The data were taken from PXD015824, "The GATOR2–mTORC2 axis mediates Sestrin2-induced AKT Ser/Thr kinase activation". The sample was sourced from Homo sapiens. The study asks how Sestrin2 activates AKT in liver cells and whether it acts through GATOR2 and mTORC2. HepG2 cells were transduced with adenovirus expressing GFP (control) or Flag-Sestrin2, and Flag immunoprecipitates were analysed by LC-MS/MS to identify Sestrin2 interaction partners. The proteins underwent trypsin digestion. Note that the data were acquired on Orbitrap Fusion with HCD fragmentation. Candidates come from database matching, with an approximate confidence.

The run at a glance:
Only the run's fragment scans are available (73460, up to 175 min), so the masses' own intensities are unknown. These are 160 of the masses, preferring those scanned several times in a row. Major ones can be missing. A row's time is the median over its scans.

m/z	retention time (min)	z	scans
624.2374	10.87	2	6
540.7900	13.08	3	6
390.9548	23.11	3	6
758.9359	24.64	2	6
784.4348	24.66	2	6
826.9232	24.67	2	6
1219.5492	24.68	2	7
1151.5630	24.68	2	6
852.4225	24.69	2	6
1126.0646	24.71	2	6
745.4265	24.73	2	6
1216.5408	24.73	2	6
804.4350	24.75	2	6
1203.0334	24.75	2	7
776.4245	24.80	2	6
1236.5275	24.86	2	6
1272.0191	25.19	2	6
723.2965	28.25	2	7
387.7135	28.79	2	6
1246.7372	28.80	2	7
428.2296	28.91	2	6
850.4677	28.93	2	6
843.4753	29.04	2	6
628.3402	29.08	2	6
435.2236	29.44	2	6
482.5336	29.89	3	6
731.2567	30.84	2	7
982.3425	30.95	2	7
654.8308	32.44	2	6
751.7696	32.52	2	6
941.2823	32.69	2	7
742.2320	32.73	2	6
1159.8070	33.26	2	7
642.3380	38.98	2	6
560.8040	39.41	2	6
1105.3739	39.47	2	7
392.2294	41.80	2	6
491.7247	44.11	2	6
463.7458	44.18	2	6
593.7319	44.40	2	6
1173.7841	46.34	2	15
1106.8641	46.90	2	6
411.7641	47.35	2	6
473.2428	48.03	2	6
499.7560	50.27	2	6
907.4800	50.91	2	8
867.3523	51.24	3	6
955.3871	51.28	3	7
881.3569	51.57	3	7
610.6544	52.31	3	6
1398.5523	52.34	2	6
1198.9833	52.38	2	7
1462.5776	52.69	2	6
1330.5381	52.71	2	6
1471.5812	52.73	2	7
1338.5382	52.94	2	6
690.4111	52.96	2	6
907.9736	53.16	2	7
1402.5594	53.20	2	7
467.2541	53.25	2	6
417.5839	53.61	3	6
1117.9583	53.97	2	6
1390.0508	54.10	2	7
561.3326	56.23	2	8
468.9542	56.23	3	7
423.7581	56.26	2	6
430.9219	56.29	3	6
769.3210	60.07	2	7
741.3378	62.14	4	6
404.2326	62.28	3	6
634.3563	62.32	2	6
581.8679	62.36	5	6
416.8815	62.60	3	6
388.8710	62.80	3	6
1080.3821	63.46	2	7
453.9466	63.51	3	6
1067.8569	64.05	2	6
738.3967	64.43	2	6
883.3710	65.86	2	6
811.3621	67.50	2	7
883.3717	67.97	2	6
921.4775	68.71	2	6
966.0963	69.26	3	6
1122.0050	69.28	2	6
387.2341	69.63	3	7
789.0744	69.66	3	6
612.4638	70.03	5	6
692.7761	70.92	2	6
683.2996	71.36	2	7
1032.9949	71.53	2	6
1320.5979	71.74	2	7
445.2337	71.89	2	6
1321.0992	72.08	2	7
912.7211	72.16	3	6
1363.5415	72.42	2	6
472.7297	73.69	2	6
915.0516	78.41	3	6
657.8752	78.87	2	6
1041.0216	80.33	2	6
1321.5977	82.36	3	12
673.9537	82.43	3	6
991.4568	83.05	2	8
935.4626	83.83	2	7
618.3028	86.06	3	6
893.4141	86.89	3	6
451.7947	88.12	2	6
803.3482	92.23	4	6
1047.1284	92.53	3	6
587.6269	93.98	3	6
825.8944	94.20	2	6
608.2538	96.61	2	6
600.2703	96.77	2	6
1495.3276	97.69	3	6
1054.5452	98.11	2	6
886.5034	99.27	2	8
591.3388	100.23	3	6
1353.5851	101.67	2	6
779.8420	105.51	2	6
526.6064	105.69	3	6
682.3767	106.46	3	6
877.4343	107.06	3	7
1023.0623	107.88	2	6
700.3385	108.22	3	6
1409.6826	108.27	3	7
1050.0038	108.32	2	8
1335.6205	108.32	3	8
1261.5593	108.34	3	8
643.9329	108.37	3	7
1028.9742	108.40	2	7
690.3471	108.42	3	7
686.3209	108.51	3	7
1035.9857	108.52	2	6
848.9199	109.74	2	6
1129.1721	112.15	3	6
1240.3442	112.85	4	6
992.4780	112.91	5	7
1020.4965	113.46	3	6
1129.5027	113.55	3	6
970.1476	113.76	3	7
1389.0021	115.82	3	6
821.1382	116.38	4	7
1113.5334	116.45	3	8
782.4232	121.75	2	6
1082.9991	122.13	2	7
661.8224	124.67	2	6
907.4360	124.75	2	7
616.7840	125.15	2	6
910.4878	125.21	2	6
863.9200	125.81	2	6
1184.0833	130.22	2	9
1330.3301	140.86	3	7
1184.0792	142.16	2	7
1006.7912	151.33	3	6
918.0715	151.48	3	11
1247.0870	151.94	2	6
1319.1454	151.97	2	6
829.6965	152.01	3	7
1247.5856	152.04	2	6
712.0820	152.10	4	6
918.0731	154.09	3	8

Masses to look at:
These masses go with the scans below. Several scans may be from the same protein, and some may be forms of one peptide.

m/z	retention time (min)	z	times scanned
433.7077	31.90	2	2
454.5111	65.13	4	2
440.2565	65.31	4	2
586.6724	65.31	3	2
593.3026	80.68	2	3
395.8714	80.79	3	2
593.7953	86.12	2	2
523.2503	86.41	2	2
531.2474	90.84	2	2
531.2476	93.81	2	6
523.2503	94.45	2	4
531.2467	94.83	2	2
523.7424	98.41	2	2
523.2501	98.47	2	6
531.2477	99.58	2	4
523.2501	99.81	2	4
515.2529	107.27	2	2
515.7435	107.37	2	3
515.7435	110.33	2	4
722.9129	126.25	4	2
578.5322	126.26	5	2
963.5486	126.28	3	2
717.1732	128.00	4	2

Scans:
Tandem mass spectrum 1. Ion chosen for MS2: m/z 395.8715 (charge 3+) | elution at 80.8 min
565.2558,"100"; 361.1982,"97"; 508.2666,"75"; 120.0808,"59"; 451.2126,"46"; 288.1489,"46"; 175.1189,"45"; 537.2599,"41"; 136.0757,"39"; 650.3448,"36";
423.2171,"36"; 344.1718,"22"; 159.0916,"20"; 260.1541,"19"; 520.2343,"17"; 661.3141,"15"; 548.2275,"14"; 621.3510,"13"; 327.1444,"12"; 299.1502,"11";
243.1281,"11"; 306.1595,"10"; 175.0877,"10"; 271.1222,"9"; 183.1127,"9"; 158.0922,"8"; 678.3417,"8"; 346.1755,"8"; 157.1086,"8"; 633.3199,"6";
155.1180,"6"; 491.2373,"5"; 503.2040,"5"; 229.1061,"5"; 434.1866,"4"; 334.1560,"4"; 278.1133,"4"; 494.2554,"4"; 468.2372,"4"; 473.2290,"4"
Peptide call: RMYNLFWR [99%]
Identified fragments: [(175.1189, "y1"), (361.1982, "y2"), (508.2666, "y3"), (621.3510, "y4"), (288.1489, "b2"), (451.2126, "b3"), (565.2558, "b4"), (678.3417, "b5"), (157.1086, "y1-H2O"), (158.0922, "y1-NH3"), (344.1718, "y2-NH3"), (491.2373, "y3-NH3"), (271.1222, "b2-NH3"), (434.1866, "b3-NH3"), (548.2275, "b4-NH3"), (661.3141, "b5-NH3"), (260.1541, "a2"), (423.2171, "a3"), (537.2599, "a4"), (650.3448, "a5"), (278.1133, "int YN"), (306.1595, "int FW-CO"), (334.1560, "int FW"), (120.0808, "imm. F"), (136.0757, "imm. Y"), (159.0916, "imm. W")]

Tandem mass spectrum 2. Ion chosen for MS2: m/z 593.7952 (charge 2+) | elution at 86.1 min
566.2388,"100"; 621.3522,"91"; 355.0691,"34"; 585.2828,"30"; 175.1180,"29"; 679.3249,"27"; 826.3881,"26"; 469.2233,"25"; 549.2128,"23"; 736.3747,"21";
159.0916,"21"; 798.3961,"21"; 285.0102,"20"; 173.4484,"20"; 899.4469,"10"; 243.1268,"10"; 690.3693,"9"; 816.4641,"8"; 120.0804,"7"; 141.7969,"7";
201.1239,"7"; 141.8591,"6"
Relative to scan 1, this peptide measures about 0.98 Da heavier. Recurring here: scan 1's y1 and y4. Shifted by that mass: scan 1's b4 to 566.2388, b5 to 679.3249.
Peptide call: RMYN(+0.98)LFWR [99%]
Identified fragments: [(175.1180, "y1"), (621.3522, "y4"), (736.3747, "y5"), (899.4469, "y6"), (566.2388, "b4"), (679.3249, "b5"), (826.3881, "b6"), (549.2128, "b4-NH3"), (798.3961, "a6"), (585.2828, "precursor-NH3++"), (120.0804, "imm. F"), (159.0916, "imm. W")]

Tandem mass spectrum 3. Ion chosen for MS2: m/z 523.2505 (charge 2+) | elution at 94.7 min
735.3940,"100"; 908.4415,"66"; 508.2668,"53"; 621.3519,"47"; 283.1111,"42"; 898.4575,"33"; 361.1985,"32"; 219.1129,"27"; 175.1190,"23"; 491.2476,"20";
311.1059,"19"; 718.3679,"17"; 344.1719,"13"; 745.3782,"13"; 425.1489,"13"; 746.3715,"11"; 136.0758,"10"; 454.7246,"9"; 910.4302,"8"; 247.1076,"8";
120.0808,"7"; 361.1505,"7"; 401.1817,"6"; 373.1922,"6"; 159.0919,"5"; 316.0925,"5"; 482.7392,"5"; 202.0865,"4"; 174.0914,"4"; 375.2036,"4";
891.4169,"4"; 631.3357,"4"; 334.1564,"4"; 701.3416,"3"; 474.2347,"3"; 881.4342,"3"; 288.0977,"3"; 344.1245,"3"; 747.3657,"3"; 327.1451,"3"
Relative to scan 1, the neutral mass is about 140.11 Da lighter. Shared peaks include that scan's y1, y2, y3 and y4. Shifted by that mass: that scan's b3 to 311.1059 (b2 here), b4 to 425.1489 (b3 here).
Peptide call: M(+15.99)YNLFWR [99%]
Identified fragments: [(175.1190, "y1"), (361.1985, "y2"), (508.2668, "y3"), (621.3519, "y4"), (735.3940, "y5"), (898.4575, "y6"), (311.1059, "b2"), (425.1489, "b3"), (344.1719, "y2-NH3"), (718.3679, "y5-NH3"), (881.4342, "y6-NH3"), (247.1076, "b2-CH4SO"), (361.1505, "b3-CH4SO"), (474.2347, "b4-CH4SO"), (283.1111, "a2"), (491.2476, "precursor-CH4SO++"), (334.1564, "int FW"), (375.2036, "int NLF"), (120.0808, "imm. F"), (136.0758, "imm. Y"), (159.0919, "imm. W")]

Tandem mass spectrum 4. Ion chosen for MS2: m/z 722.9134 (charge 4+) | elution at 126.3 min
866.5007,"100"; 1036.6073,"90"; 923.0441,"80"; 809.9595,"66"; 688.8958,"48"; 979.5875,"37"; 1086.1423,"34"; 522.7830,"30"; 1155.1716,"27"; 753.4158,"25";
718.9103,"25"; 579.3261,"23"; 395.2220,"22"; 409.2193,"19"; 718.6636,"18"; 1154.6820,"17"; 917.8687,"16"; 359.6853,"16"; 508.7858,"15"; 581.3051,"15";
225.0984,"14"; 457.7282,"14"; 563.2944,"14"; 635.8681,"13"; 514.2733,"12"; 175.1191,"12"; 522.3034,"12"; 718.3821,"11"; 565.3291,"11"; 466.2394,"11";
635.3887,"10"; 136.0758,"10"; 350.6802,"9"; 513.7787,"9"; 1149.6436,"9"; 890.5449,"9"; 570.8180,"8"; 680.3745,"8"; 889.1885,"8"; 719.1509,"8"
Peptide call: HSEKVHVNLLLLEARMQAALLYALR [99%]
Identified fragments: [(175.1191, "y1"), (522.3034, "y4"), (635.3887, "y5"), (890.5449, "y8"), (1149.6436, "y10"), (688.8958, "y12++"), (753.4158, "y13++"), (809.9595, "y14++"), (866.5007, "y15++"), (923.0441, "y16++"), (979.5875, "y17++"), (1036.6073, "y18++"), (1086.1423, "y19++"), (917.8687, "y24+++"), (225.0984, "b2"), (581.3051, "b5"), (359.6853, "b6++"), (409.2193, "b7++"), (466.2394, "b8++"), (522.7830, "b9++"), (579.3261, "b10++"), (635.8681, "b11++"), (563.2944, "b5-H2O"), (350.6802, "b6-H2O++"), (457.7282, "b8-NH3++"), (513.7787, "b9-H2O++"), (514.2733, "b9-NH3++"), (570.8180, "b10-NH3++"), (718.6636, "precursor-NH3++++"), (136.0758, "imm. Y"), (718.9103, "precursor-NH3++++ 13C")]

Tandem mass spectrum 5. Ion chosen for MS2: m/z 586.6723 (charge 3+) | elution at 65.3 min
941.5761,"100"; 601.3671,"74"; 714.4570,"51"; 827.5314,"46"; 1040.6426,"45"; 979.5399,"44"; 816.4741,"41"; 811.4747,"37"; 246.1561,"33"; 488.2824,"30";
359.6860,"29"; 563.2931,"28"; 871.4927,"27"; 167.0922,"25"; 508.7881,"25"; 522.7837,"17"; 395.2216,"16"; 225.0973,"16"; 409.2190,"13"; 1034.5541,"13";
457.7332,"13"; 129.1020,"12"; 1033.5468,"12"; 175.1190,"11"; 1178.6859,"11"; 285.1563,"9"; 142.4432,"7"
Compared with scan 4, the neutral mass is about 1130.63 Da lighter. The peaks in common include scan 4's b2, b6++, b7++, b9++ and y1.
Peptide call: HSEKVHVNLLLLEAR [90%]; else HSEKVHVNLLLIEAR [10%]
Identified fragments for the first candidate: [(175.1190, "y1"), (246.1561, "y2"), (488.2824, "y4"), (601.3671, "y5"), (714.4570, "y6"), (827.5314, "y7"), (941.5761, "y8"), (1040.6426, "y9"), (225.0973, "b2"), (359.6860, "b6++"), (409.2190, "b7++"), (522.7837, "b9++"), (563.2931, "b5-H2O"), (457.7332, "b8-NH3++")]

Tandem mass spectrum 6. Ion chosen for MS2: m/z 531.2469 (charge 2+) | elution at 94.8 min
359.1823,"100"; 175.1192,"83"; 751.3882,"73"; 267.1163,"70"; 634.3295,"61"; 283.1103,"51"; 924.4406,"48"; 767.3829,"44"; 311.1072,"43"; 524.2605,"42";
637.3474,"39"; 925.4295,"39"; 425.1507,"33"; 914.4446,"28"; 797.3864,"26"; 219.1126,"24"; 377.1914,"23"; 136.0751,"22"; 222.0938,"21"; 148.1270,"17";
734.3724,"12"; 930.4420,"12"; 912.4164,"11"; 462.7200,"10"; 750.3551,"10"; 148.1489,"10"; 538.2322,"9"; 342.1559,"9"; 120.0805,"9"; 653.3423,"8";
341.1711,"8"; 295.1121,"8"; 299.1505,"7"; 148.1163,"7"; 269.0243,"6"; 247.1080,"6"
Relative to scan 3, the neutral mass is about 15.99 Da heavier. Shared peaks include scan 3's b2, b3 and y1. Shifted by that mass: that scan's y2 to 377.1914, y3 to 524.2605, y4 to 637.3474, y5 to 751.3882, y6 to 914.4446.
Peptide call: M(+15.99)YNLFW(+15.99)R [90%]
Identified fragments: [(175.1192, "y1"), (377.1914, "y2"), (524.2605, "y3"), (637.3474, "y4"), (751.3882, "y5"), (914.4446, "y6"), (311.1072, "b2"), (425.1507, "b3"), (538.2322, "b4"), (359.1823, "y2-H2O"), (734.3724, "y5-NH3"), (247.1080, "b2-CH4SO"), (283.1103, "a2"), (120.0805, "imm. F"), (136.0751, "imm. Y")]

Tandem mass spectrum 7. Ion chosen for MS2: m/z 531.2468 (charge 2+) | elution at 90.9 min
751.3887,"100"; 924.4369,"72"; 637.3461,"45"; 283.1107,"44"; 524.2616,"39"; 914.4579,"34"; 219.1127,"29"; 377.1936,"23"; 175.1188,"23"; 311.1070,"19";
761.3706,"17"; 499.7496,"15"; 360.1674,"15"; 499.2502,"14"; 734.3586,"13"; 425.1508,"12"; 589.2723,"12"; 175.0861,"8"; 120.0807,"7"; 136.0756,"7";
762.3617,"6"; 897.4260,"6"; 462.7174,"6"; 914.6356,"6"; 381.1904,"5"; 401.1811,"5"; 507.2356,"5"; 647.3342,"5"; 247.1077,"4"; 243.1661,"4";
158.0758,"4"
The same precursor as scan 6, but 4 min earlier. Recurring here: scan 6's b2, b3, y1, y2, y3, y4, y5 and y6.
Peptide call: M(+15.99)YNLFW(+15.99)R [90%]
Identified fragments: [(175.1188, "y1"), (377.1936, "y2"), (524.2616, "y3"), (637.3461, "y4"), (751.3887, "y5"), (914.4579, "y6"), (311.1070, "b2"), (425.1508, "b3"), (360.1674, "y2-NH3"), (507.2356, "y3-NH3"), (734.3586, "y5-NH3"), (897.4260, "y6-NH3"), (247.1077, "b2-CH4SO"), (283.1107, "a2"), (499.2502, "precursor-CH4SO++"), (120.0807, "imm. F"), (136.0756, "imm. Y"), (499.7496, "precursor-CH4SO++ 13C")]

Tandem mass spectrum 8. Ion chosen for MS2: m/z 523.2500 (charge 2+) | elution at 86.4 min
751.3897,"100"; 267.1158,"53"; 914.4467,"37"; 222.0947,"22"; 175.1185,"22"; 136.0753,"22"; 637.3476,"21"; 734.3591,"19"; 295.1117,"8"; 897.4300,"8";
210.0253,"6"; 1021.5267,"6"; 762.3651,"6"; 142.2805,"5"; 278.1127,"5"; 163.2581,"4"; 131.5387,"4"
Compared with scan 7, the neutral mass is about 15.99 Da lighter. Recurring here: scan 7's y1, y4, y5 and y6. Moved by the same mass: that scan's b2 to 295.1117.
Peptide call: MYNLFW(+15.99)R [70%]; else other [30%]
Identified fragments: [(175.1185, "y1"), (637.3476, "y4"), (751.3897, "y5"), (914.4467, "y6"), (295.1117, "b2"), (734.3591, "y5-NH3"), (897.4300, "y6-NH3"), (267.1158, "a2"), (278.1127, "int YN"), (136.0753, "imm. Y")]

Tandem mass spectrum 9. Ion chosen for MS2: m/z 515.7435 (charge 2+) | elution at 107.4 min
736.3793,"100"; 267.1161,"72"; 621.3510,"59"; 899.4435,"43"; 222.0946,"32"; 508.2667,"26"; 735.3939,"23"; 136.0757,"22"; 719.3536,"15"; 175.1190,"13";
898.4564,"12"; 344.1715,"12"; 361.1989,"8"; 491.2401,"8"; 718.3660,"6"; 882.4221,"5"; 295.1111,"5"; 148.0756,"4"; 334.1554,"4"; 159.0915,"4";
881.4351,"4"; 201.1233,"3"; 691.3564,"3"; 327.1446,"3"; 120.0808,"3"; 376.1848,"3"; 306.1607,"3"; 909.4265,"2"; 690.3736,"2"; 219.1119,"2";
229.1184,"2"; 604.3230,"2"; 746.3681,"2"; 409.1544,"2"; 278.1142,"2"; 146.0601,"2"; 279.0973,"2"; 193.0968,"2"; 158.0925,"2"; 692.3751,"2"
Against scan 2, the neutral mass is about 156.10 Da lighter. The peaks in common include that scan's y1, y4, y5 and y6.
Peptide call: MYN(+0.98)LFWR [99%]
Identified fragments: [(175.1190, "y1"), (361.1989, "y2"), (508.2667, "y3"), (621.3510, "y4"), (736.3793, "y5"), (899.4435, "y6"), (295.1111, "b2"), (158.0925, "y1-NH3"), (344.1715, "y2-NH3"), (491.2401, "y3-NH3"), (604.3230, "y4-NH3"), (719.3536, "y5-NH3"), (882.4221, "y6-NH3"), (267.1161, "a2"), (201.1233, "int N(+0.98)L-CO"), (229.1184, "int N(+0.98)L"), (279.0973, "int YN(+0.98)"), (306.1607, "int FW-CO"), (334.1554, "int FW"), (376.1848, "int N(+0.98)LF"), (120.0808, "imm. F"), (136.0757, "imm. Y"), (159.0915, "imm. W")]

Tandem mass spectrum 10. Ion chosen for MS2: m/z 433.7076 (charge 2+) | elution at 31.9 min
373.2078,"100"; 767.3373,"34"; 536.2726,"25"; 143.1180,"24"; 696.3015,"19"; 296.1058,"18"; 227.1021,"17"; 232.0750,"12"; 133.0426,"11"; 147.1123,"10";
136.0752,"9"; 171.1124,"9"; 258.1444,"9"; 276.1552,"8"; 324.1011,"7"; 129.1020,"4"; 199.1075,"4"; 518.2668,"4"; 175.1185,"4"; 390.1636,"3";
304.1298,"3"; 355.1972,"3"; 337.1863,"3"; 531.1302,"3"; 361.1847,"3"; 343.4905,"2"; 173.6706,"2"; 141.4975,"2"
Peptide call: VAC(+57.02)YPEK [99%]
Identified fragments: [(147.1123, "y1"), (276.1552, "y2"), (373.2078, "y3"), (536.2726, "y4"), (696.3015, "y5"), (767.3373, "y6"), (171.1124, "b2"), (129.1020, "y1-H2O"), (258.1444, "y2-H2O"), (355.1972, "y3-H2O"), (518.2668, "y4-H2O"), (143.1180, "a2"), (199.1075, "int PE-CO"), (227.1021, "int PE"), (232.0750, "int AC(+57.02)"), (296.1058, "int C(+57.02)Y-CO"), (324.1011, "int C(+57.02)Y"), (390.1636, "int YPE"), (133.0426, "imm. C(cam)"), (136.0752, "imm. Y")]

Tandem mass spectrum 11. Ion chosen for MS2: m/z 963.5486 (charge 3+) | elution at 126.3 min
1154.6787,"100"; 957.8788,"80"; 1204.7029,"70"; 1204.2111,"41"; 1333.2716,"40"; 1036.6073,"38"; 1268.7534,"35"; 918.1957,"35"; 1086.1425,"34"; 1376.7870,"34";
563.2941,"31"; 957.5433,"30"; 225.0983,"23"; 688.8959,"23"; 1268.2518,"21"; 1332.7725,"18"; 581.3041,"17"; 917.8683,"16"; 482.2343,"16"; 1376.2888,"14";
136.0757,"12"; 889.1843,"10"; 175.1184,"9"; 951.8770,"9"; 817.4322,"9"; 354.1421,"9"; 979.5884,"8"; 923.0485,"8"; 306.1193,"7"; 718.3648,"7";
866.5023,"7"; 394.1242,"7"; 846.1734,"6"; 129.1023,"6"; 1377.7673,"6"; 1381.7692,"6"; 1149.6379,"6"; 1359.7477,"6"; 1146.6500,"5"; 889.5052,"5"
Same neutral mass as scan 4, at another charge and at about the same time. The peaks in common include that scan's y10, y12++, y15++, y16++, y17++, y18++, y19++ and y24+++.
Peptide call: HSEKVHVNLLLLEARMQAALLYALR [99%]
Identified fragments: [(175.1184, "y1"), (1149.6379, "y10"), (1376.7870, "y12"), (688.8959, "y12++"), (866.5023, "y15++"), (923.0485, "y16++"), (979.5884, "y17++"), (1036.6073, "y18++"), (1086.1425, "y19++"), (1154.6787, "y20++"), (1204.2111, "y21++"), (1268.2518, "y22++"), (1332.7725, "y23++"), (1376.2888, "y24++"), (917.8683, "y24+++"), (225.0983, "b2"), (354.1421, "b3"), (482.2343, "b4"), (581.3041, "b5"), (718.3648, "b6"), (817.4322, "b7"), (1359.7477, "y12-NH3"), (563.2941, "b5-H2O"), (957.5433, "precursor-H2O+++"), (957.8788, "precursor-NH3+++"), (136.0757, "imm. Y"), (918.1957, "y24+++ 13C"), (1204.7029, "y21++ 13C"), (1268.7534, "y22++ 13C"), (1333.2716, "y23++ 13C")]

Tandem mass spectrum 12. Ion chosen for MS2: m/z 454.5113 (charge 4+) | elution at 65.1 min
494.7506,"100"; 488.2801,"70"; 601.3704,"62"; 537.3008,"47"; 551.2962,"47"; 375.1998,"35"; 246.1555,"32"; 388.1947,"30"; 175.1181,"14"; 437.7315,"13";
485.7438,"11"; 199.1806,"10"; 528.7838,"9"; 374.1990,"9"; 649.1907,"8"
Peptide call: HSEKVH(+57.02)VNLLLIEAR [20%]; else H(+57.02)SEKVHVNLLLIEAR [20%]; else HSEK(+57.02)VHVNLLLIEAR [10%]; else (+57.02)-HSEKVHVNLLLIEAR [5%]; else other [45%]
Identified fragments for the first candidate: [(175.1181, "y1"), (246.1555, "y2"), (375.1998, "y3"), (488.2801, "y4"), (601.3704, "y5"), (388.1947, "b6++"), (437.7315, "b7++"), (494.7506, "b8++"), (551.2962, "b9++"), (485.7438, "b8-H2O++")]

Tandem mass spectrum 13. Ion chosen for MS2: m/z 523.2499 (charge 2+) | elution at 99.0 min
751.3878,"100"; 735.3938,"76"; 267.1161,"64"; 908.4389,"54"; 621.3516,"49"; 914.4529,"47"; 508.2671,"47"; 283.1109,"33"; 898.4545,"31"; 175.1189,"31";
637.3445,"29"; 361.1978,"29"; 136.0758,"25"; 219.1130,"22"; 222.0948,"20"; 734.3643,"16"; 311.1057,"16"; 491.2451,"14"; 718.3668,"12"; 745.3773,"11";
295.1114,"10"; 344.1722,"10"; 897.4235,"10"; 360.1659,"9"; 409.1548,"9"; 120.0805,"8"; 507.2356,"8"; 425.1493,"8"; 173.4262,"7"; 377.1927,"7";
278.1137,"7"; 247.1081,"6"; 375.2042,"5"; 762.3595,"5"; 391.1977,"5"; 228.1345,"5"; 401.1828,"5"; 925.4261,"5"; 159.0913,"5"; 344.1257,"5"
The same precursor as scan 3, but 4 min later. The peaks in common include scan 3's b2, b3, y1, y2, y3, y4, y5 and y6.
Peptide call: M(+15.99)YNLFWR [99%]
Identified fragments: [(175.1189, "y1"), (361.1978, "y2"), (508.2671, "y3"), (621.3516, "y4"), (735.3938, "y5"), (898.4545, "y6"), (311.1057, "b2"), (425.1493, "b3"), (344.1722, "y2-NH3"), (491.2451, "y3-NH3"), (718.3668, "y5-NH3"), (247.1081, "b2-CH4SO"), (283.1109, "a2"), (228.1345, "int NL"), (278.1137, "int YN"), (375.2042, "int NLF"), (391.1977, "int YNL"), (120.0805, "imm. F"), (136.0758, "imm. Y"), (159.0913, "imm. W")]

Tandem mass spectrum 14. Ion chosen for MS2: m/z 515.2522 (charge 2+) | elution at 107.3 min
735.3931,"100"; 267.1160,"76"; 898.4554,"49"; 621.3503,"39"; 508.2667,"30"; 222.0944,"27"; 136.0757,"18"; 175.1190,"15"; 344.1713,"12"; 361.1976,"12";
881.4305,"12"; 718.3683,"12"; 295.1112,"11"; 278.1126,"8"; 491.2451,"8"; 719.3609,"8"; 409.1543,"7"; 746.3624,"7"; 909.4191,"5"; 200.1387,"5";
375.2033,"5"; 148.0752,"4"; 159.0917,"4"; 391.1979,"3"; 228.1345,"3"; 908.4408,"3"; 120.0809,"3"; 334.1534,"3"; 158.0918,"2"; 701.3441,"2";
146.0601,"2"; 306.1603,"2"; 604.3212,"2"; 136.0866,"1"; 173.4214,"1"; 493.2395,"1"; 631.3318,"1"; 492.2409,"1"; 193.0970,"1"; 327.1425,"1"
Compared with scan 9, the neutral mass is about 0.98 Da lighter. Shared peaks include scan 9's b2, y1, y2, y3 and y4. Shifted by that mass: that scan's y5 to 735.3931, y6 to 898.4554.
Peptide call: MYNLFWR [99%]
Identified fragments: [(175.1190, "y1"), (361.1976, "y2"), (508.2667, "y3"), (621.3503, "y4"), (735.3931, "y5"), (898.4554, "y6"), (295.1112, "b2"), (409.1543, "b3"), (158.0918, "y1-NH3"), (344.1713, "y2-NH3"), (491.2451, "y3-NH3"), (604.3212, "y4-NH3"), (718.3683, "y5-NH3"), (881.4305, "y6-NH3"), (267.1160, "a2"), (200.1387, "int NL-CO"), (228.1345, "int NL"), (278.1126, "int YN"), (306.1603, "int FW-CO"), (334.1534, "int FW"), (375.2033, "int NLF"), (391.1979, "int YNL"), (120.0809, "imm. F"), (136.0757, "imm. Y"), (159.0917, "imm. W")]

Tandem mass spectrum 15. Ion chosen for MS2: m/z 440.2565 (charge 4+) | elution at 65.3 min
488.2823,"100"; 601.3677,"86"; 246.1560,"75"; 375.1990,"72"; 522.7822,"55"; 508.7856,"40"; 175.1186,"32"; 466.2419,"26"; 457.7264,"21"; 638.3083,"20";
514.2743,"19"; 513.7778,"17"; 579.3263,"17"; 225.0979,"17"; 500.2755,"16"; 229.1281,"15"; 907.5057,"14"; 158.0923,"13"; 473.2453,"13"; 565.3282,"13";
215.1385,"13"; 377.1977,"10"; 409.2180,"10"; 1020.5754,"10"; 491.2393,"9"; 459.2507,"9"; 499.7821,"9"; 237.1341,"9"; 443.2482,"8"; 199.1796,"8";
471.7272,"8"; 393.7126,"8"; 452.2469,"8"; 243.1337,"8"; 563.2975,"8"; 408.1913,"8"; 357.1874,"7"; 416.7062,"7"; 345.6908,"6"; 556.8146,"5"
The same neutral mass as scan 5, in a different charge state and at about the same time. Recurring here: scan 5's b2, b7++, b9++, y1, y2, y4 and y5.
Peptide call: HSEKVHVNLLLLEAR [90%]; else HSEKVHVNLLLIEAR [10%]
Identified fragments for the first candidate: [(175.1186, "y1"), (246.1560, "y2"), (375.1990, "y3"), (488.2823, "y4"), (601.3677, "y5"), (225.0979, "b2"), (409.2180, "b7++"), (466.2419, "b8++"), (522.7822, "b9++"), (579.3263, "b10++"), (158.0923, "y1-NH3"), (229.1281, "y2-NH3"), (357.1874, "y3-H2O"), (563.2975, "b5-H2O"), (457.7264, "b8-NH3++"), (513.7778, "b9-H2O++"), (514.2743, "b9-NH3++"), (215.1385, "int LE-CO"), (237.1341, "int VH"), (243.1337, "int LE")]

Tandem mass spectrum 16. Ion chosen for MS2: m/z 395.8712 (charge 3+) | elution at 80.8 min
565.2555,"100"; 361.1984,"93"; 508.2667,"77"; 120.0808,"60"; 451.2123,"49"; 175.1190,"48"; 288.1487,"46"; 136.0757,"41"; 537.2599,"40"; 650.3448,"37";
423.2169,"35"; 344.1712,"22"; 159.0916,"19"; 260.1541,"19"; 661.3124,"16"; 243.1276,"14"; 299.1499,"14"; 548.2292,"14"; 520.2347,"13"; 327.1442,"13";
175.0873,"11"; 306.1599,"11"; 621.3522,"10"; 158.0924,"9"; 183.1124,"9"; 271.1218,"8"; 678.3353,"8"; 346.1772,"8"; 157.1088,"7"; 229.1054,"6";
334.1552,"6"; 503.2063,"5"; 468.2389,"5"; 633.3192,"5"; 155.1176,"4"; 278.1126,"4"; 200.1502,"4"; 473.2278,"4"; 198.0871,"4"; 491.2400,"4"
The same precursor as scan 1 and at about the same time. Shared peaks include scan 1's b2, b3, b4, b5, y1, y2, y3 and y4.
Peptide call: RMYNLFWR [99%]
Identified fragments: [(175.1190, "y1"), (361.1984, "y2"), (508.2667, "y3"), (621.3522, "y4"), (288.1487, "b2"), (451.2123, "b3"), (565.2555, "b4"), (678.3353, "b5"), (157.1088, "y1-H2O"), (158.0924, "y1-NH3"), (344.1712, "y2-NH3"), (491.2400, "y3-NH3"), (271.1218, "b2-NH3"), (548.2292, "b4-NH3"), (661.3124, "b5-NH3"), (260.1541, "a2"), (423.2169, "a3"), (537.2599, "a4"), (650.3448, "a5"), (278.1126, "int YN"), (306.1599, "int FW-CO"), (334.1552, "int FW"), (120.0808, "imm. F"), (136.0757, "imm. Y"), (159.0916, "imm. W")]

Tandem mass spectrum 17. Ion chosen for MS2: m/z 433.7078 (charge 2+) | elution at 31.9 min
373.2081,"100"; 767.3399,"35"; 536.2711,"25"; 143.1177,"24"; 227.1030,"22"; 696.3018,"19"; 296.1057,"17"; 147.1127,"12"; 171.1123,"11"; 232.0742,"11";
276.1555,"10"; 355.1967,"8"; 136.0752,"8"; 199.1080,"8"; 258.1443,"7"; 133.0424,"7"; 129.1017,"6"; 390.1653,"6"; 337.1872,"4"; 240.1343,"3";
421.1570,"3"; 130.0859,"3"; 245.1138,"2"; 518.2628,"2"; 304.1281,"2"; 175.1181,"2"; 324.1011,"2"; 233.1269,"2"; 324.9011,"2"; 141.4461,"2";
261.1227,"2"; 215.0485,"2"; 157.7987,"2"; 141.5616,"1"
The same precursor as scan 10 and at about the same time. Shared peaks include that scan's b2, y1, y2, y3, y4, y5 and y6.
Peptide call: VAC(+57.02)YPEK [99%]
Identified fragments: [(147.1127, "y1"), (276.1555, "y2"), (373.2081, "y3"), (536.2711, "y4"), (696.3018, "y5"), (767.3399, "y6"), (171.1123, "b2"), (129.1017, "y1-H2O"), (130.0859, "y1-NH3"), (258.1443, "y2-H2O"), (355.1967, "y3-H2O"), (518.2628, "y4-H2O"), (143.1177, "a2"), (199.1080, "int PE-CO"), (227.1030, "int PE"), (232.0742, "int AC(+57.02)"), (233.1269, "int YP-CO"), (261.1227, "int YP"), (296.1057, "int C(+57.02)Y-CO"), (324.1011, "int C(+57.02)Y"), (390.1653, "int YPE"), (421.1570, "int C(+57.02)YP"), (133.0424, "imm. C(cam)"), (136.0752, "imm. Y")]

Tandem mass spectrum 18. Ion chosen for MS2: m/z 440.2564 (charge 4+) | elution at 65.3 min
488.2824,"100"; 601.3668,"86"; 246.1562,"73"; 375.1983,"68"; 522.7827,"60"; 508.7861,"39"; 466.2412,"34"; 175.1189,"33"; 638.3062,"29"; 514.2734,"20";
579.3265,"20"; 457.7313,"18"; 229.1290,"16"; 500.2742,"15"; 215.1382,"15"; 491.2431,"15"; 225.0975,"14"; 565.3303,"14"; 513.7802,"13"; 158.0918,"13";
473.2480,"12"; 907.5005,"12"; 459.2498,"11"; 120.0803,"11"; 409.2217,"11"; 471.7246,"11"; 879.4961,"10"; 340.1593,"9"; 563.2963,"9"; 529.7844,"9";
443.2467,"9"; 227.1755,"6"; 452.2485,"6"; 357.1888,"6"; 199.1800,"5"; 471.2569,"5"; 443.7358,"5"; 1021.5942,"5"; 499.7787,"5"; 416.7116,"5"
Same precursor as scan 15 and at about the same time. Shared peaks include scan 15's b8++, b9++, b10++, y1, y2, y3, y4 and y5.
Peptide call: HSEKVHVNLLLLEAR [90%]; else HSEKVHVNLLLIEAR [10%]
Identified fragments for the first candidate: [(175.1189, "y1"), (246.1562, "y2"), (375.1983, "y3"), (488.2824, "y4"), (601.3668, "y5"), (225.0975, "b2"), (409.2217, "b7++"), (466.2412, "b8++"), (522.7827, "b9++"), (579.3265, "b10++"), (158.0918, "y1-NH3"), (229.1290, "y2-NH3"), (357.1888, "y3-H2O"), (471.2569, "y4-NH3"), (563.2963, "b5-H2O"), (457.7313, "b8-NH3++"), (513.7802, "b9-H2O++"), (514.2734, "b9-NH3++"), (199.1800, "int LL-CO"), (227.1755, "int LL")]

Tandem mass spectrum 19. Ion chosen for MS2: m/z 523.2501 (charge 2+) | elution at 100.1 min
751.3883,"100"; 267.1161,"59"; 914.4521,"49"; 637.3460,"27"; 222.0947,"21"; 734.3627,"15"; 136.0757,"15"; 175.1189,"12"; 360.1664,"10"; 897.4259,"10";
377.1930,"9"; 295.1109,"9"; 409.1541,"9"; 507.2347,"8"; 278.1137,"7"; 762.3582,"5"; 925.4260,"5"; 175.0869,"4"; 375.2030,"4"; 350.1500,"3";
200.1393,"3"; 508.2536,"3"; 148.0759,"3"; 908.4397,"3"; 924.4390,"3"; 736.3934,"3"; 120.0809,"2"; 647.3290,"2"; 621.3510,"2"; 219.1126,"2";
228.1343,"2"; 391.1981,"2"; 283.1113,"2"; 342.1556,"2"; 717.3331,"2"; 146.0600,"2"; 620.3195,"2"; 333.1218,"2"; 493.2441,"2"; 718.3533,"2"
Against scan 7, this peptide measures about 15.99 Da lighter. Shared peaks include scan 7's y1, y2, y4, y5 and y6. Moved by the same mass: that scan's b2 to 295.1109, b3 to 409.1541.
Peptide call: MYNLFW(+15.99)R [90%]
Identified fragments: [(175.1189, "y1"), (377.1930, "y2"), (637.3460, "y4"), (751.3883, "y5"), (914.4521, "y6"), (295.1109, "b2"), (409.1541, "b3"), (360.1664, "y2-NH3"), (507.2347, "y3-NH3"), (620.3195, "y4-NH3"), (734.3627, "y5-NH3"), (897.4259, "y6-NH3"), (267.1161, "a2"), (200.1393, "int NL-CO"), (228.1343, "int NL"), (278.1137, "int YN"), (350.1500, "int FW(+15.99)"), (375.2030, "int NLF"), (391.1981, "int YNL"), (120.0809, "imm. F"), (136.0757, "imm. Y")]

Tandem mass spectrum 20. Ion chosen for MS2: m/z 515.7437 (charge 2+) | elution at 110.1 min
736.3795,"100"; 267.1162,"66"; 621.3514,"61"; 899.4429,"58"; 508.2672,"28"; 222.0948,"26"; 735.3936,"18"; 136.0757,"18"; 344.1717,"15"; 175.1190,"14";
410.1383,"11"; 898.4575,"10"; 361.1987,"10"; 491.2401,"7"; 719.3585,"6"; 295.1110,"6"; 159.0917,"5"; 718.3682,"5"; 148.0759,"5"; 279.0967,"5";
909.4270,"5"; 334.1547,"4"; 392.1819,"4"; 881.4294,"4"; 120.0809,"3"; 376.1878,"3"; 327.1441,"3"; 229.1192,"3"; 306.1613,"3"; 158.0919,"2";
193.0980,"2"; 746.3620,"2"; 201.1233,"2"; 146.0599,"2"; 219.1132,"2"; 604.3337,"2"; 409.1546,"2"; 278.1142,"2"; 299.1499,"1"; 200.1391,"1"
Same precursor as scan 9, but 3 min later. Recurring here: scan 9's b2, y1, y2, y3, y4, y5 and y6.
Peptide call: MYN(+0.98)LFWR [99%]
Identified fragments: [(175.1190, "y1"), (361.1987, "y2"), (508.2672, "y3"), (621.3514, "y4"), (736.3795, "y5"), (899.4429, "y6"), (295.1110, "b2"), (410.1383, "b3"), (158.0919, "y1-NH3"), (344.1717, "y2-NH3"), (491.2401, "y3-NH3"), (719.3585, "y5-NH3"), (267.1162, "a2"), (201.1233, "int N(+0.98)L-CO"), (229.1192, "int N(+0.98)L"), (279.0967, "int YN(+0.98)"), (306.1613, "int FW-CO"), (334.1547, "int FW"), (376.1878, "int N(+0.98)LF"), (392.1819, "int YN(+0.98)L"), (120.0809, "imm. F"), (136.0757, "imm. Y"), (159.0917, "imm. W")]

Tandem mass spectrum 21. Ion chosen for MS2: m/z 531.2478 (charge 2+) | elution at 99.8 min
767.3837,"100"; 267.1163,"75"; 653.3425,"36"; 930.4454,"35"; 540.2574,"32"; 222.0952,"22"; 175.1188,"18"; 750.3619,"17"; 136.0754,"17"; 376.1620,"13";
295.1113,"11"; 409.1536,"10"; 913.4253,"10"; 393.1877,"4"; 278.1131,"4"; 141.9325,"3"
Relative to scan 14, this peptide measures about 31.99 Da heavier. The peaks in common include scan 14's b2, b3 and y1. Shifted by that mass: that scan's y2 to 393.1877, y3 to 540.2574, y4 to 653.3425, y5 to 767.3837, y6 to 930.4454.
Peptide call: MYNLFW(+31.99)R [90%]
Identified fragments: [(175.1188, "y1"), (393.1877, "y2"), (540.2574, "y3"), (653.3425, "y4"), (767.3837, "y5"), (930.4454, "y6"), (295.1113, "b2"), (409.1536, "b3"), (376.1620, "y2-NH3"), (750.3619, "y5-NH3"), (913.4253, "y6-NH3"), (267.1163, "a2"), (278.1131, "int YN"), (136.0754, "imm. Y")]

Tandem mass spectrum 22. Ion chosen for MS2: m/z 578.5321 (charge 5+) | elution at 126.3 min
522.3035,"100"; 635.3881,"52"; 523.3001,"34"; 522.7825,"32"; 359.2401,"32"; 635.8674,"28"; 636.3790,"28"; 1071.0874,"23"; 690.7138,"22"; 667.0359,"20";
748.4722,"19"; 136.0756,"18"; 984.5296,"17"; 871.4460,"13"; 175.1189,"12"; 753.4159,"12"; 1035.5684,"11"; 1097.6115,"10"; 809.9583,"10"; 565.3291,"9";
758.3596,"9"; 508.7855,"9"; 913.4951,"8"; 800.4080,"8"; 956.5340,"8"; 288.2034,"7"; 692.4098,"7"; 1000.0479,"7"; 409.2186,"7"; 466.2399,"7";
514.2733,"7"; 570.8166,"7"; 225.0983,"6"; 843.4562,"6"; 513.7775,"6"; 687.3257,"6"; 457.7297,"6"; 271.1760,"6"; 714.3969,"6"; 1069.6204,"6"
The same neutral mass as scan 4, in a different charge state and at about the same time. The peaks in common include scan 4's b8++, b9++, b11++, y1, y4, y5, y13++ and y14++.
Peptide call: HSEKVHVNLLLLEARMQAALLYALR [99%]
Identified fragments: [(175.1189, "y1"), (288.2034, "y2"), (359.2401, "y3"), (522.3035, "y4"), (635.3881, "y5"), (748.4722, "y6"), (753.4159, "y13++"), (809.9583, "y14++"), (225.0983, "b2"), (409.2186, "b7++"), (466.2399, "b8++"), (522.7825, "b9++"), (635.8674, "b11++"), (692.4098, "b12++"), (1000.0479, "b17++"), (667.0359, "b17+++"), (1035.5684, "b18++"), (690.7138, "b18+++"), (1071.0874, "b19++"), (714.3969, "b19+++"), (271.1760, "y2-NH3"), (800.4080, "b7-NH3"), (457.7297, "b8-NH3++"), (513.7775, "b9-H2O++"), (514.2733, "b9-NH3++"), (570.8166, "b10-NH3++"), (136.0756, "imm. Y")]

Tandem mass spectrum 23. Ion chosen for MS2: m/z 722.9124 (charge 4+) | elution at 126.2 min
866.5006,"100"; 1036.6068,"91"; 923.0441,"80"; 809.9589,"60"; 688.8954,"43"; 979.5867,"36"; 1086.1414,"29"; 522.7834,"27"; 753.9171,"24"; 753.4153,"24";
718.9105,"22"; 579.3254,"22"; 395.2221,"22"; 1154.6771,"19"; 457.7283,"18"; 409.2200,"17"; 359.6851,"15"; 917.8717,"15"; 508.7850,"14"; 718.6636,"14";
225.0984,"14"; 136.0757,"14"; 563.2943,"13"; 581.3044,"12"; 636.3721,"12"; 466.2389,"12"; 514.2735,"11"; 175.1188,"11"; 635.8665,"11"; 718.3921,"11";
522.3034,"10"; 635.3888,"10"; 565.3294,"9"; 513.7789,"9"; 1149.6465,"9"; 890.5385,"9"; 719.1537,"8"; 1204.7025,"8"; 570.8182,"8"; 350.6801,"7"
The same neutral mass as scan 11, at another charge and at about the same time. Recurring here: that scan's y10, y12++, y15++, y16++, y17++, y18++, y19++ and y20++.
Peptide call: HSEKVHVNLLLLEARMQAALLYALR [99%]
Identified fragments: [(175.1188, "y1"), (522.3034, "y4"), (635.3888, "y5"), (890.5385, "y8"), (1149.6465, "y10"), (688.8954, "y12++"), (753.4153, "y13++"), (809.9589, "y14++"), (866.5006, "y15++"), (923.0441, "y16++"), (979.5867, "y17++"), (1036.6068, "y18++"), (1086.1414, "y19++"), (1154.6771, "y20++"), (225.0984, "b2"), (581.3044, "b5"), (359.6851, "b6++"), (409.2200, "b7++"), (466.2389, "b8++"), (522.7834, "b9++"), (579.3254, "b10++"), (635.8665, "b11++"), (563.2943, "b5-H2O"), (350.6801, "b6-H2O++"), (457.7283, "b8-NH3++"), (513.7789, "b9-H2O++"), (514.2735, "b9-NH3++"), (718.6636, "precursor-NH3++++"), (136.0757, "imm. Y"), (636.3721, "b11++ 13C"), (718.9105, "precursor-NH3++++ 13C"), (753.9171, "y13++ 13C")]

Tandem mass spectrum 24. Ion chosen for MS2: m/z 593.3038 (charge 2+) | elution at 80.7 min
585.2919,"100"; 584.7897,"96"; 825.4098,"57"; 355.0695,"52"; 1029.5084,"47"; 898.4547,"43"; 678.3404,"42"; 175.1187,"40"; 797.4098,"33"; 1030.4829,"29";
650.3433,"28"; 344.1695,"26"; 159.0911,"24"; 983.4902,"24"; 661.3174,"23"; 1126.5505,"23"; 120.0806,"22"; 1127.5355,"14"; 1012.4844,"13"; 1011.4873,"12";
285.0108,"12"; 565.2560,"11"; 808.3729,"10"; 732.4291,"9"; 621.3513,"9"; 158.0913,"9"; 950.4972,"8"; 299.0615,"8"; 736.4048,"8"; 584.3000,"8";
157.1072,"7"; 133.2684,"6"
The same neutral mass as scan 1, in a different charge state and at about the same time. Recurring here: scan 1's b4, b5, y1 and y4.
Peptide call: RMYNLFWR [99%]
Identified fragments: [(175.1187, "y1"), (621.3513, "y4"), (898.4547, "y6"), (1029.5084, "y7"), (565.2560, "b4"), (678.3404, "b5"), (825.4098, "b6"), (1011.4873, "b7"), (157.1072, "y1-H2O"), (158.0913, "y1-NH3"), (344.1695, "y2-NH3"), (661.3174, "b5-NH3"), (650.3433, "a5"), (797.4098, "a6"), (983.4902, "a7"), (584.3000, "precursor-H2O++"), (584.7897, "precursor-NH3++"), (120.0806, "imm. F"), (159.0911, "imm. W"), (585.2919, "precursor-NH3++ 13C"), (1012.4844, "b7 13C")]

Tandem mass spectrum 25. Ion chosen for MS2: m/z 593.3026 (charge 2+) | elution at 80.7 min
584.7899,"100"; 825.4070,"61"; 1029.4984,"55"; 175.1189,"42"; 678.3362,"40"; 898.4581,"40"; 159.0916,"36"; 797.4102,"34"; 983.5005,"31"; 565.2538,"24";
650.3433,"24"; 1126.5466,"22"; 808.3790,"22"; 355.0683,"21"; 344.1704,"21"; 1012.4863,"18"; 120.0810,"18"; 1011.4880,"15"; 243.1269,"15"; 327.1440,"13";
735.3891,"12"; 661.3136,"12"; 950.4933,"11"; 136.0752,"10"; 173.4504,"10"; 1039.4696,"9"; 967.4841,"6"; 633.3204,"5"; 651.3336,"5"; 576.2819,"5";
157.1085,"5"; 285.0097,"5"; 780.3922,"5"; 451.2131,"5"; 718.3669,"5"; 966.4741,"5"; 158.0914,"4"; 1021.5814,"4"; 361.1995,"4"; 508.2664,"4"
The same neutral mass as scan 16, in a different charge state and at about the same time. Recurring here: scan 16's b3, b4, b5, y1, y2 and y3.
Peptide call: RMYNLFWR [99%]
Identified fragments: [(175.1189, "y1"), (361.1995, "y2"), (508.2664, "y3"), (735.3891, "y5"), (898.4581, "y6"), (1029.4984, "y7"), (451.2131, "b3"), (565.2538, "b4"), (678.3362, "b5"), (825.4070, "b6"), (1011.4880, "b7"), (157.1085, "y1-H2O"), (158.0914, "y1-NH3"), (344.1704, "y2-NH3"), (718.3669, "y5-NH3"), (661.3136, "b5-NH3"), (808.3790, "b6-NH3"), (650.3433, "a5"), (797.4102, "a6"), (584.7899, "precursor-NH3++"), (120.0810, "imm. F"), (136.0752, "imm. Y"), (159.0916, "imm. W"), (1012.4863, "b7 13C")]

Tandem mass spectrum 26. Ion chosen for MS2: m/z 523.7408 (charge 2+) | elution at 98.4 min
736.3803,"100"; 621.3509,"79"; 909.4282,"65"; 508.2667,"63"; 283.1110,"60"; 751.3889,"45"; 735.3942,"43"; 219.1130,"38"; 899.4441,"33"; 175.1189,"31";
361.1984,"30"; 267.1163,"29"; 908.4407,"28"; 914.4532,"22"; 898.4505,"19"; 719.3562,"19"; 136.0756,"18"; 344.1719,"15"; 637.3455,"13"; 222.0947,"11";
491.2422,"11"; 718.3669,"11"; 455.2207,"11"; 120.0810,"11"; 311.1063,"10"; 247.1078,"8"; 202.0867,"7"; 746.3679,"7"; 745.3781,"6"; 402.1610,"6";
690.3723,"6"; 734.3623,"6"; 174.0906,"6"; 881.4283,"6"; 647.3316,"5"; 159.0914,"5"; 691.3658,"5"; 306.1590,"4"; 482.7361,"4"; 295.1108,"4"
Against scan 3, the neutral mass is about 0.98 Da heavier. The peaks in common include scan 3's b2, y1, y2, y3 and y4. Moved by the same mass: scan 3's y5 to 736.3803, y6 to 899.4441.
Peptide call: M(+15.99)YN(+0.98)LFWR [99%]
Identified fragments: [(175.1189, "y1"), (361.1984, "y2"), (508.2667, "y3"), (621.3509, "y4"), (736.3803, "y5"), (899.4441, "y6"), (311.1063, "b2"), (344.1719, "y2-NH3"), (491.2422, "y3-NH3"), (719.3562, "y5-NH3"), (247.1078, "b2-CH4SO"), (283.1110, "a2"), (120.0810, "imm. F"), (136.0756, "imm. Y"), (159.0914, "imm. W")]

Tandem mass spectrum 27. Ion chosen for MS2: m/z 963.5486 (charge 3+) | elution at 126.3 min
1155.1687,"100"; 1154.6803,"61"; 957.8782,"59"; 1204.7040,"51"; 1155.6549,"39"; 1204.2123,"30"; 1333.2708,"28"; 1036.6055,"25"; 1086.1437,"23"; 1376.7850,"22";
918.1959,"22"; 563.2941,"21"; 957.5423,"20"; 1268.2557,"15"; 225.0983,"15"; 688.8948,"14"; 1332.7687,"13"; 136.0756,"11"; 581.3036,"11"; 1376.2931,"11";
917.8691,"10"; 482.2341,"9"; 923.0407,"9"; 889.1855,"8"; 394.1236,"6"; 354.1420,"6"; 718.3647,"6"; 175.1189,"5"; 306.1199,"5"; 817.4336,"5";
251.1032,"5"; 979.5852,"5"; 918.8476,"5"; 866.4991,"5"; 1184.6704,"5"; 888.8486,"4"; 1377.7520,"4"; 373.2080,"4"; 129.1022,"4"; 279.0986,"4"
The same precursor as scan 11 and at about the same time. The peaks in common include that scan's y17++, y18++, y19++, y20++, y21++, y22++, y23++ and y24++.
Peptide call: HSEKVHVNLLLLEARMQAALLYALR [99%]
Identified fragments: [(175.1189, "y1"), (1376.7850, "y12"), (688.8948, "y12++"), (866.4991, "y15++"), (923.0407, "y16++"), (979.5852, "y17++"), (1036.6055, "y18++"), (1086.1437, "y19++"), (1154.6803, "y20++"), (1204.2123, "y21++"), (1268.2557, "y22++"), (1332.7687, "y23++"), (888.8486, "y23+++"), (1376.2931, "y24++"), (225.0983, "b2"), (354.1420, "b3"), (482.2341, "b4"), (581.3036, "b5"), (718.3647, "b6"), (817.4336, "b7"), (563.2941, "b5-H2O"), (957.5423, "precursor-H2O+++"), (957.8782, "precursor-NH3+++"), (136.0756, "imm. Y"), (889.1855, "y23+++ 13C"), (1204.7040, "y21++ 13C"), (1333.2708, "y23++ 13C")]

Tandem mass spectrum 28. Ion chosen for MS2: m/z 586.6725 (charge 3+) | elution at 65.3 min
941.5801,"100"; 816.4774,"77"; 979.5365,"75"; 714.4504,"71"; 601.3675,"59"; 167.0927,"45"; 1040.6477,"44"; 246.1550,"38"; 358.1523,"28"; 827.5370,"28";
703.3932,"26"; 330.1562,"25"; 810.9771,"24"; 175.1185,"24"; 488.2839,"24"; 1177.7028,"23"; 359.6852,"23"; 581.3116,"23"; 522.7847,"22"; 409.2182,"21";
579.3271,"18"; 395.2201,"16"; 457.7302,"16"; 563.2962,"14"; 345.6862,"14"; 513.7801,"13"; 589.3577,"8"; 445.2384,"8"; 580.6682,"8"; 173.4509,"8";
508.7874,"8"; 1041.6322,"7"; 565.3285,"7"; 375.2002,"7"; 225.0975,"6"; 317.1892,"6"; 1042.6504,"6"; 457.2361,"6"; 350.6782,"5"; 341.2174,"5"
The same precursor as scan 5 and at about the same time. Shared peaks include scan 5's y1, y2, y4, y5, y6, y7, y8 and y9.
Peptide call: HSEKVHVNLLLLEAR [90%]; else HSEKVHVNLLLIEAR [10%]
Identified fragments for the first candidate: [(175.1185, "y1"), (246.1550, "y2"), (375.2002, "y3"), (488.2839, "y4"), (601.3675, "y5"), (714.4504, "y6"), (827.5370, "y7"), (941.5801, "y8"), (1040.6477, "y9"), (1177.7028, "y10"), (589.3577, "y10++"), (810.9771, "y14++"), (225.0975, "b2"), (581.3116, "b5"), (359.6852, "b6++"), (409.2182, "b7++"), (522.7847, "b9++"), (579.3271, "b10++"), (563.2962, "b5-H2O"), (350.6782, "b6-H2O++"), (457.2361, "b8-H2O++"), (457.7302, "b8-NH3++"), (513.7801, "b9-H2O++"), (580.6682, "precursor-H2O+++"), (341.2174, "int NLL")]

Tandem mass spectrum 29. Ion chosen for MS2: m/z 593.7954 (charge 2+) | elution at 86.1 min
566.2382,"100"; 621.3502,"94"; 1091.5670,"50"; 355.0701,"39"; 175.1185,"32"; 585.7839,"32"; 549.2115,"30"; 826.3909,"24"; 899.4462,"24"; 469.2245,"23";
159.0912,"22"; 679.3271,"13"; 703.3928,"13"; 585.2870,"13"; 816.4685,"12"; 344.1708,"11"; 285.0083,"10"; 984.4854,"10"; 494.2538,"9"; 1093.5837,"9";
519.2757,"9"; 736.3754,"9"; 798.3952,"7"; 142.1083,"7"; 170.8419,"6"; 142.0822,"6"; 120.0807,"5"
The same precursor as scan 2 and at about the same time. Shared peaks include scan 2's b4, b5, b6, y1, y4, y5 and y6.
Peptide call: RMYN(+0.98)LFWR [99%]
Identified fragments: [(175.1185, "y1"), (621.3502, "y4"), (736.3754, "y5"), (899.4462, "y6"), (566.2382, "b4"), (679.3271, "b5"), (826.3909, "b6"), (344.1708, "y2-NH3"), (549.2115, "b4-NH3"), (798.3952, "a6"), (585.2870, "precursor-NH3++"), (120.0807, "imm. F"), (159.0912, "imm. W")]

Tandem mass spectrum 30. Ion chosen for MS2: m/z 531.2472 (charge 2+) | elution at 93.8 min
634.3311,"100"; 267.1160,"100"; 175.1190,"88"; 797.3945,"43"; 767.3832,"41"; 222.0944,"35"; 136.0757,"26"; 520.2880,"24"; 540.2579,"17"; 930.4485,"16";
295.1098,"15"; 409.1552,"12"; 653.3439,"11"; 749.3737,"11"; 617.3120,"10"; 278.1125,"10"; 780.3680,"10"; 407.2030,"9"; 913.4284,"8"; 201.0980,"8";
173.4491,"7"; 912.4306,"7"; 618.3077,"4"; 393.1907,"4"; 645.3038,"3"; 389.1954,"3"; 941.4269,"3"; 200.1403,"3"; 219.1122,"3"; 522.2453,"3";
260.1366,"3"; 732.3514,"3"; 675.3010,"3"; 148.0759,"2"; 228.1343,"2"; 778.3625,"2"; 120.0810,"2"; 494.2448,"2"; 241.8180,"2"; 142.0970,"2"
Same precursor as scan 21, but 6 min earlier. The peaks in common include that scan's b2, b3, y1, y2, y3, y4, y5 and y6.
Peptide call: MYNLFW(+31.99)R [90%]
Identified fragments: [(175.1190, "y1"), (393.1907, "y2"), (540.2579, "y3"), (653.3439, "y4"), (767.3832, "y5"), (930.4485, "y6"), (295.1098, "b2"), (409.1552, "b3"), (522.2453, "b4"), (913.4284, "y6-NH3"), (267.1160, "a2"), (494.2448, "a4"), (200.1403, "int NL-CO"), (228.1343, "int NL"), (278.1125, "int YN"), (120.0810, "imm. F"), (136.0757, "imm. Y")]

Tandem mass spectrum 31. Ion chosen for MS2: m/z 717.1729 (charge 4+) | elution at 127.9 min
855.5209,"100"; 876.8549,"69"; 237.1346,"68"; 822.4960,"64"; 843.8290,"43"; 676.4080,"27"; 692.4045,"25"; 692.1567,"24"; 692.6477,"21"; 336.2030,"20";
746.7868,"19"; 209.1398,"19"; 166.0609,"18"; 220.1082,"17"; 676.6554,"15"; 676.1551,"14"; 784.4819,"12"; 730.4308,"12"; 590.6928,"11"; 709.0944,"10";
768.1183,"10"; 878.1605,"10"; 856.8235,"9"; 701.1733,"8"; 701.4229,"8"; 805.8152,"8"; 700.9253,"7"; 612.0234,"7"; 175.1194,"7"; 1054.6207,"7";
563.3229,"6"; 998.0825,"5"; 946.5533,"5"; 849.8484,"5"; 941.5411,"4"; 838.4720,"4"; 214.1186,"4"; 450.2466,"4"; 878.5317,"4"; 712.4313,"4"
Peptide call: VHVNLLLLEARM(+15.99)QAALLYALRAITR picked at isotope +1 [90%]
Identified fragments: [(175.1194, "y1"), (612.0234, "y16+++"), (768.1183, "y20+++"), (805.8152, "y21+++"), (843.8290, "y22+++"), (876.8549, "y23+++"), (692.1567, "y24++++"), (237.1346, "b2"), (336.2030, "b3"), (450.2466, "b4"), (563.3229, "b5"), (676.4080, "b6"), (838.4720, "b15++"), (946.5533, "y8-NH3"), (209.1398, "a2"), (700.9253, "precursor-CH4SO++++"), (214.1186, "int VN"), (692.4045, "y24++++ 13C"), (701.1733, "precursor-CH4SO++++ 13C"), (701.4229, "precursor-CH4SO++++ 13C2")]

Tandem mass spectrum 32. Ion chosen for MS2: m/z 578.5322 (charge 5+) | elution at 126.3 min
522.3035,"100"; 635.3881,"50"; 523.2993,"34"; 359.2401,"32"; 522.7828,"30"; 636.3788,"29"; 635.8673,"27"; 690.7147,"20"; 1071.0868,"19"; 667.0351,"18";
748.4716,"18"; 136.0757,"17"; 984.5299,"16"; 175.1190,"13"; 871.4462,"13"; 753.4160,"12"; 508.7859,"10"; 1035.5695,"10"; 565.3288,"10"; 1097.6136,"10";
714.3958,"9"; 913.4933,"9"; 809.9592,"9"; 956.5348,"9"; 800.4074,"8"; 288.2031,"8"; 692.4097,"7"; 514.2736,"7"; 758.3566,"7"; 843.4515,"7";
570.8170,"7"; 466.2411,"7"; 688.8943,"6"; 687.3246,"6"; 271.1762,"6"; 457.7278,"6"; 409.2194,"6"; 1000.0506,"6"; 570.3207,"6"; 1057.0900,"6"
Same neutral mass as scan 4, in a different charge state and at about the same time. The peaks in common include scan 4's b9++, b11++, y1, y4, y5, y12++, y13++ and y14++.
Peptide call: HSEKVHVNLLLLEARMQAALLYALR [99%]
Identified fragments: [(175.1190, "y1"), (288.2031, "y2"), (359.2401, "y3"), (522.3035, "y4"), (635.3881, "y5"), (748.4716, "y6"), (688.8943, "y12++"), (753.4160, "y13++"), (809.9592, "y14++"), (409.2194, "b7++"), (466.2411, "b8++"), (522.7828, "b9++"), (635.8673, "b11++"), (692.4097, "b12++"), (1000.0506, "b17++"), (667.0351, "b17+++"), (1035.5695, "b18++"), (690.7147, "b18+++"), (1071.0868, "b19++"), (714.3958, "b19+++"), (271.1762, "y2-NH3"), (800.4074, "b7-NH3"), (457.7278, "b8-NH3++"), (514.2736, "b9-NH3++"), (570.3207, "b10-H2O++"), (570.8170, "b10-NH3++"), (136.0757, "imm. Y")]

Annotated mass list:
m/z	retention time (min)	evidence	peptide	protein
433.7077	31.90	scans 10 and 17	VAC(+57.02)YPEK	SESN2
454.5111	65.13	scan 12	HSEKVH(+57.02)VNLLLIEAR (only a guess)	SESN2 (or a close relative), if the peptide is right
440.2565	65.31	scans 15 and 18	HSEKVHVNLLLLEAR	SESN2 (or a close relative)
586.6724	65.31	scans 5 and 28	HSEKVHVNLLLLEAR	SESN2 (or a close relative)
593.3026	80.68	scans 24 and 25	RMYNLFWR	SESN2
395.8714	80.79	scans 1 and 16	RMYNLFWR	SESN2
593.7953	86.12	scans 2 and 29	RMYN(+0.98)LFWR	SESN2
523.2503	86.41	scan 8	MYNLFW(+15.99)R (uncertain)	SESN2, if the peptide is right
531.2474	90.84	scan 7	M(+15.99)YNLFW(+15.99)R	SESN2
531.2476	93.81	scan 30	MYNLFW(+31.99)R	SESN2
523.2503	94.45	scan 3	M(+15.99)YNLFWR	SESN2
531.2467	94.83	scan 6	M(+15.99)YNLFW(+15.99)R	SESN2
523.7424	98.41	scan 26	M(+15.99)YN(+0.98)LFWR	SESN2
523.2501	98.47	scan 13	M(+15.99)YNLFWR	SESN2
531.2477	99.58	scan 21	MYNLFW(+31.99)R	SESN2
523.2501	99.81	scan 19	MYNLFW(+15.99)R	SESN2
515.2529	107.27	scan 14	MYNLFWR	SESN2
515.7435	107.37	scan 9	MYN(+0.98)LFWR	SESN2
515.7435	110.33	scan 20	MYN(+0.98)LFWR	SESN2
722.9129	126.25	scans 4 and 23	HSEKVHVNLLLLEARMQAALLYALR	SESN2
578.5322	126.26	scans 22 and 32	HSEKVHVNLLLLEARMQAALLYALR	SESN2
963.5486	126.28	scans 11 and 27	HSEKVHVNLLLLEARMQAALLYALR	SESN2
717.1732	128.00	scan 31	VHVNLLLLEARM(+15.99)QAALLYALRAITR picked at isotope +1	SESN2

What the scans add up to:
- Scans 1, 2, 3, 4, 5, 6, 7, 9, 10, 11, 13, 14, 15, 16, 17, 18, 19, 20, 21, 22, 23, 24, 25, 26, 27, 28, 29, 30, 31 and 32: 6 peptides of Sestrin-2 (SESN2, P58004). These scans cover residues 428-434, 438-445 and 449-477 of its 480 residues. 1 of the peptides could also come from a close relative. Scans 8 and 12 may belong here too.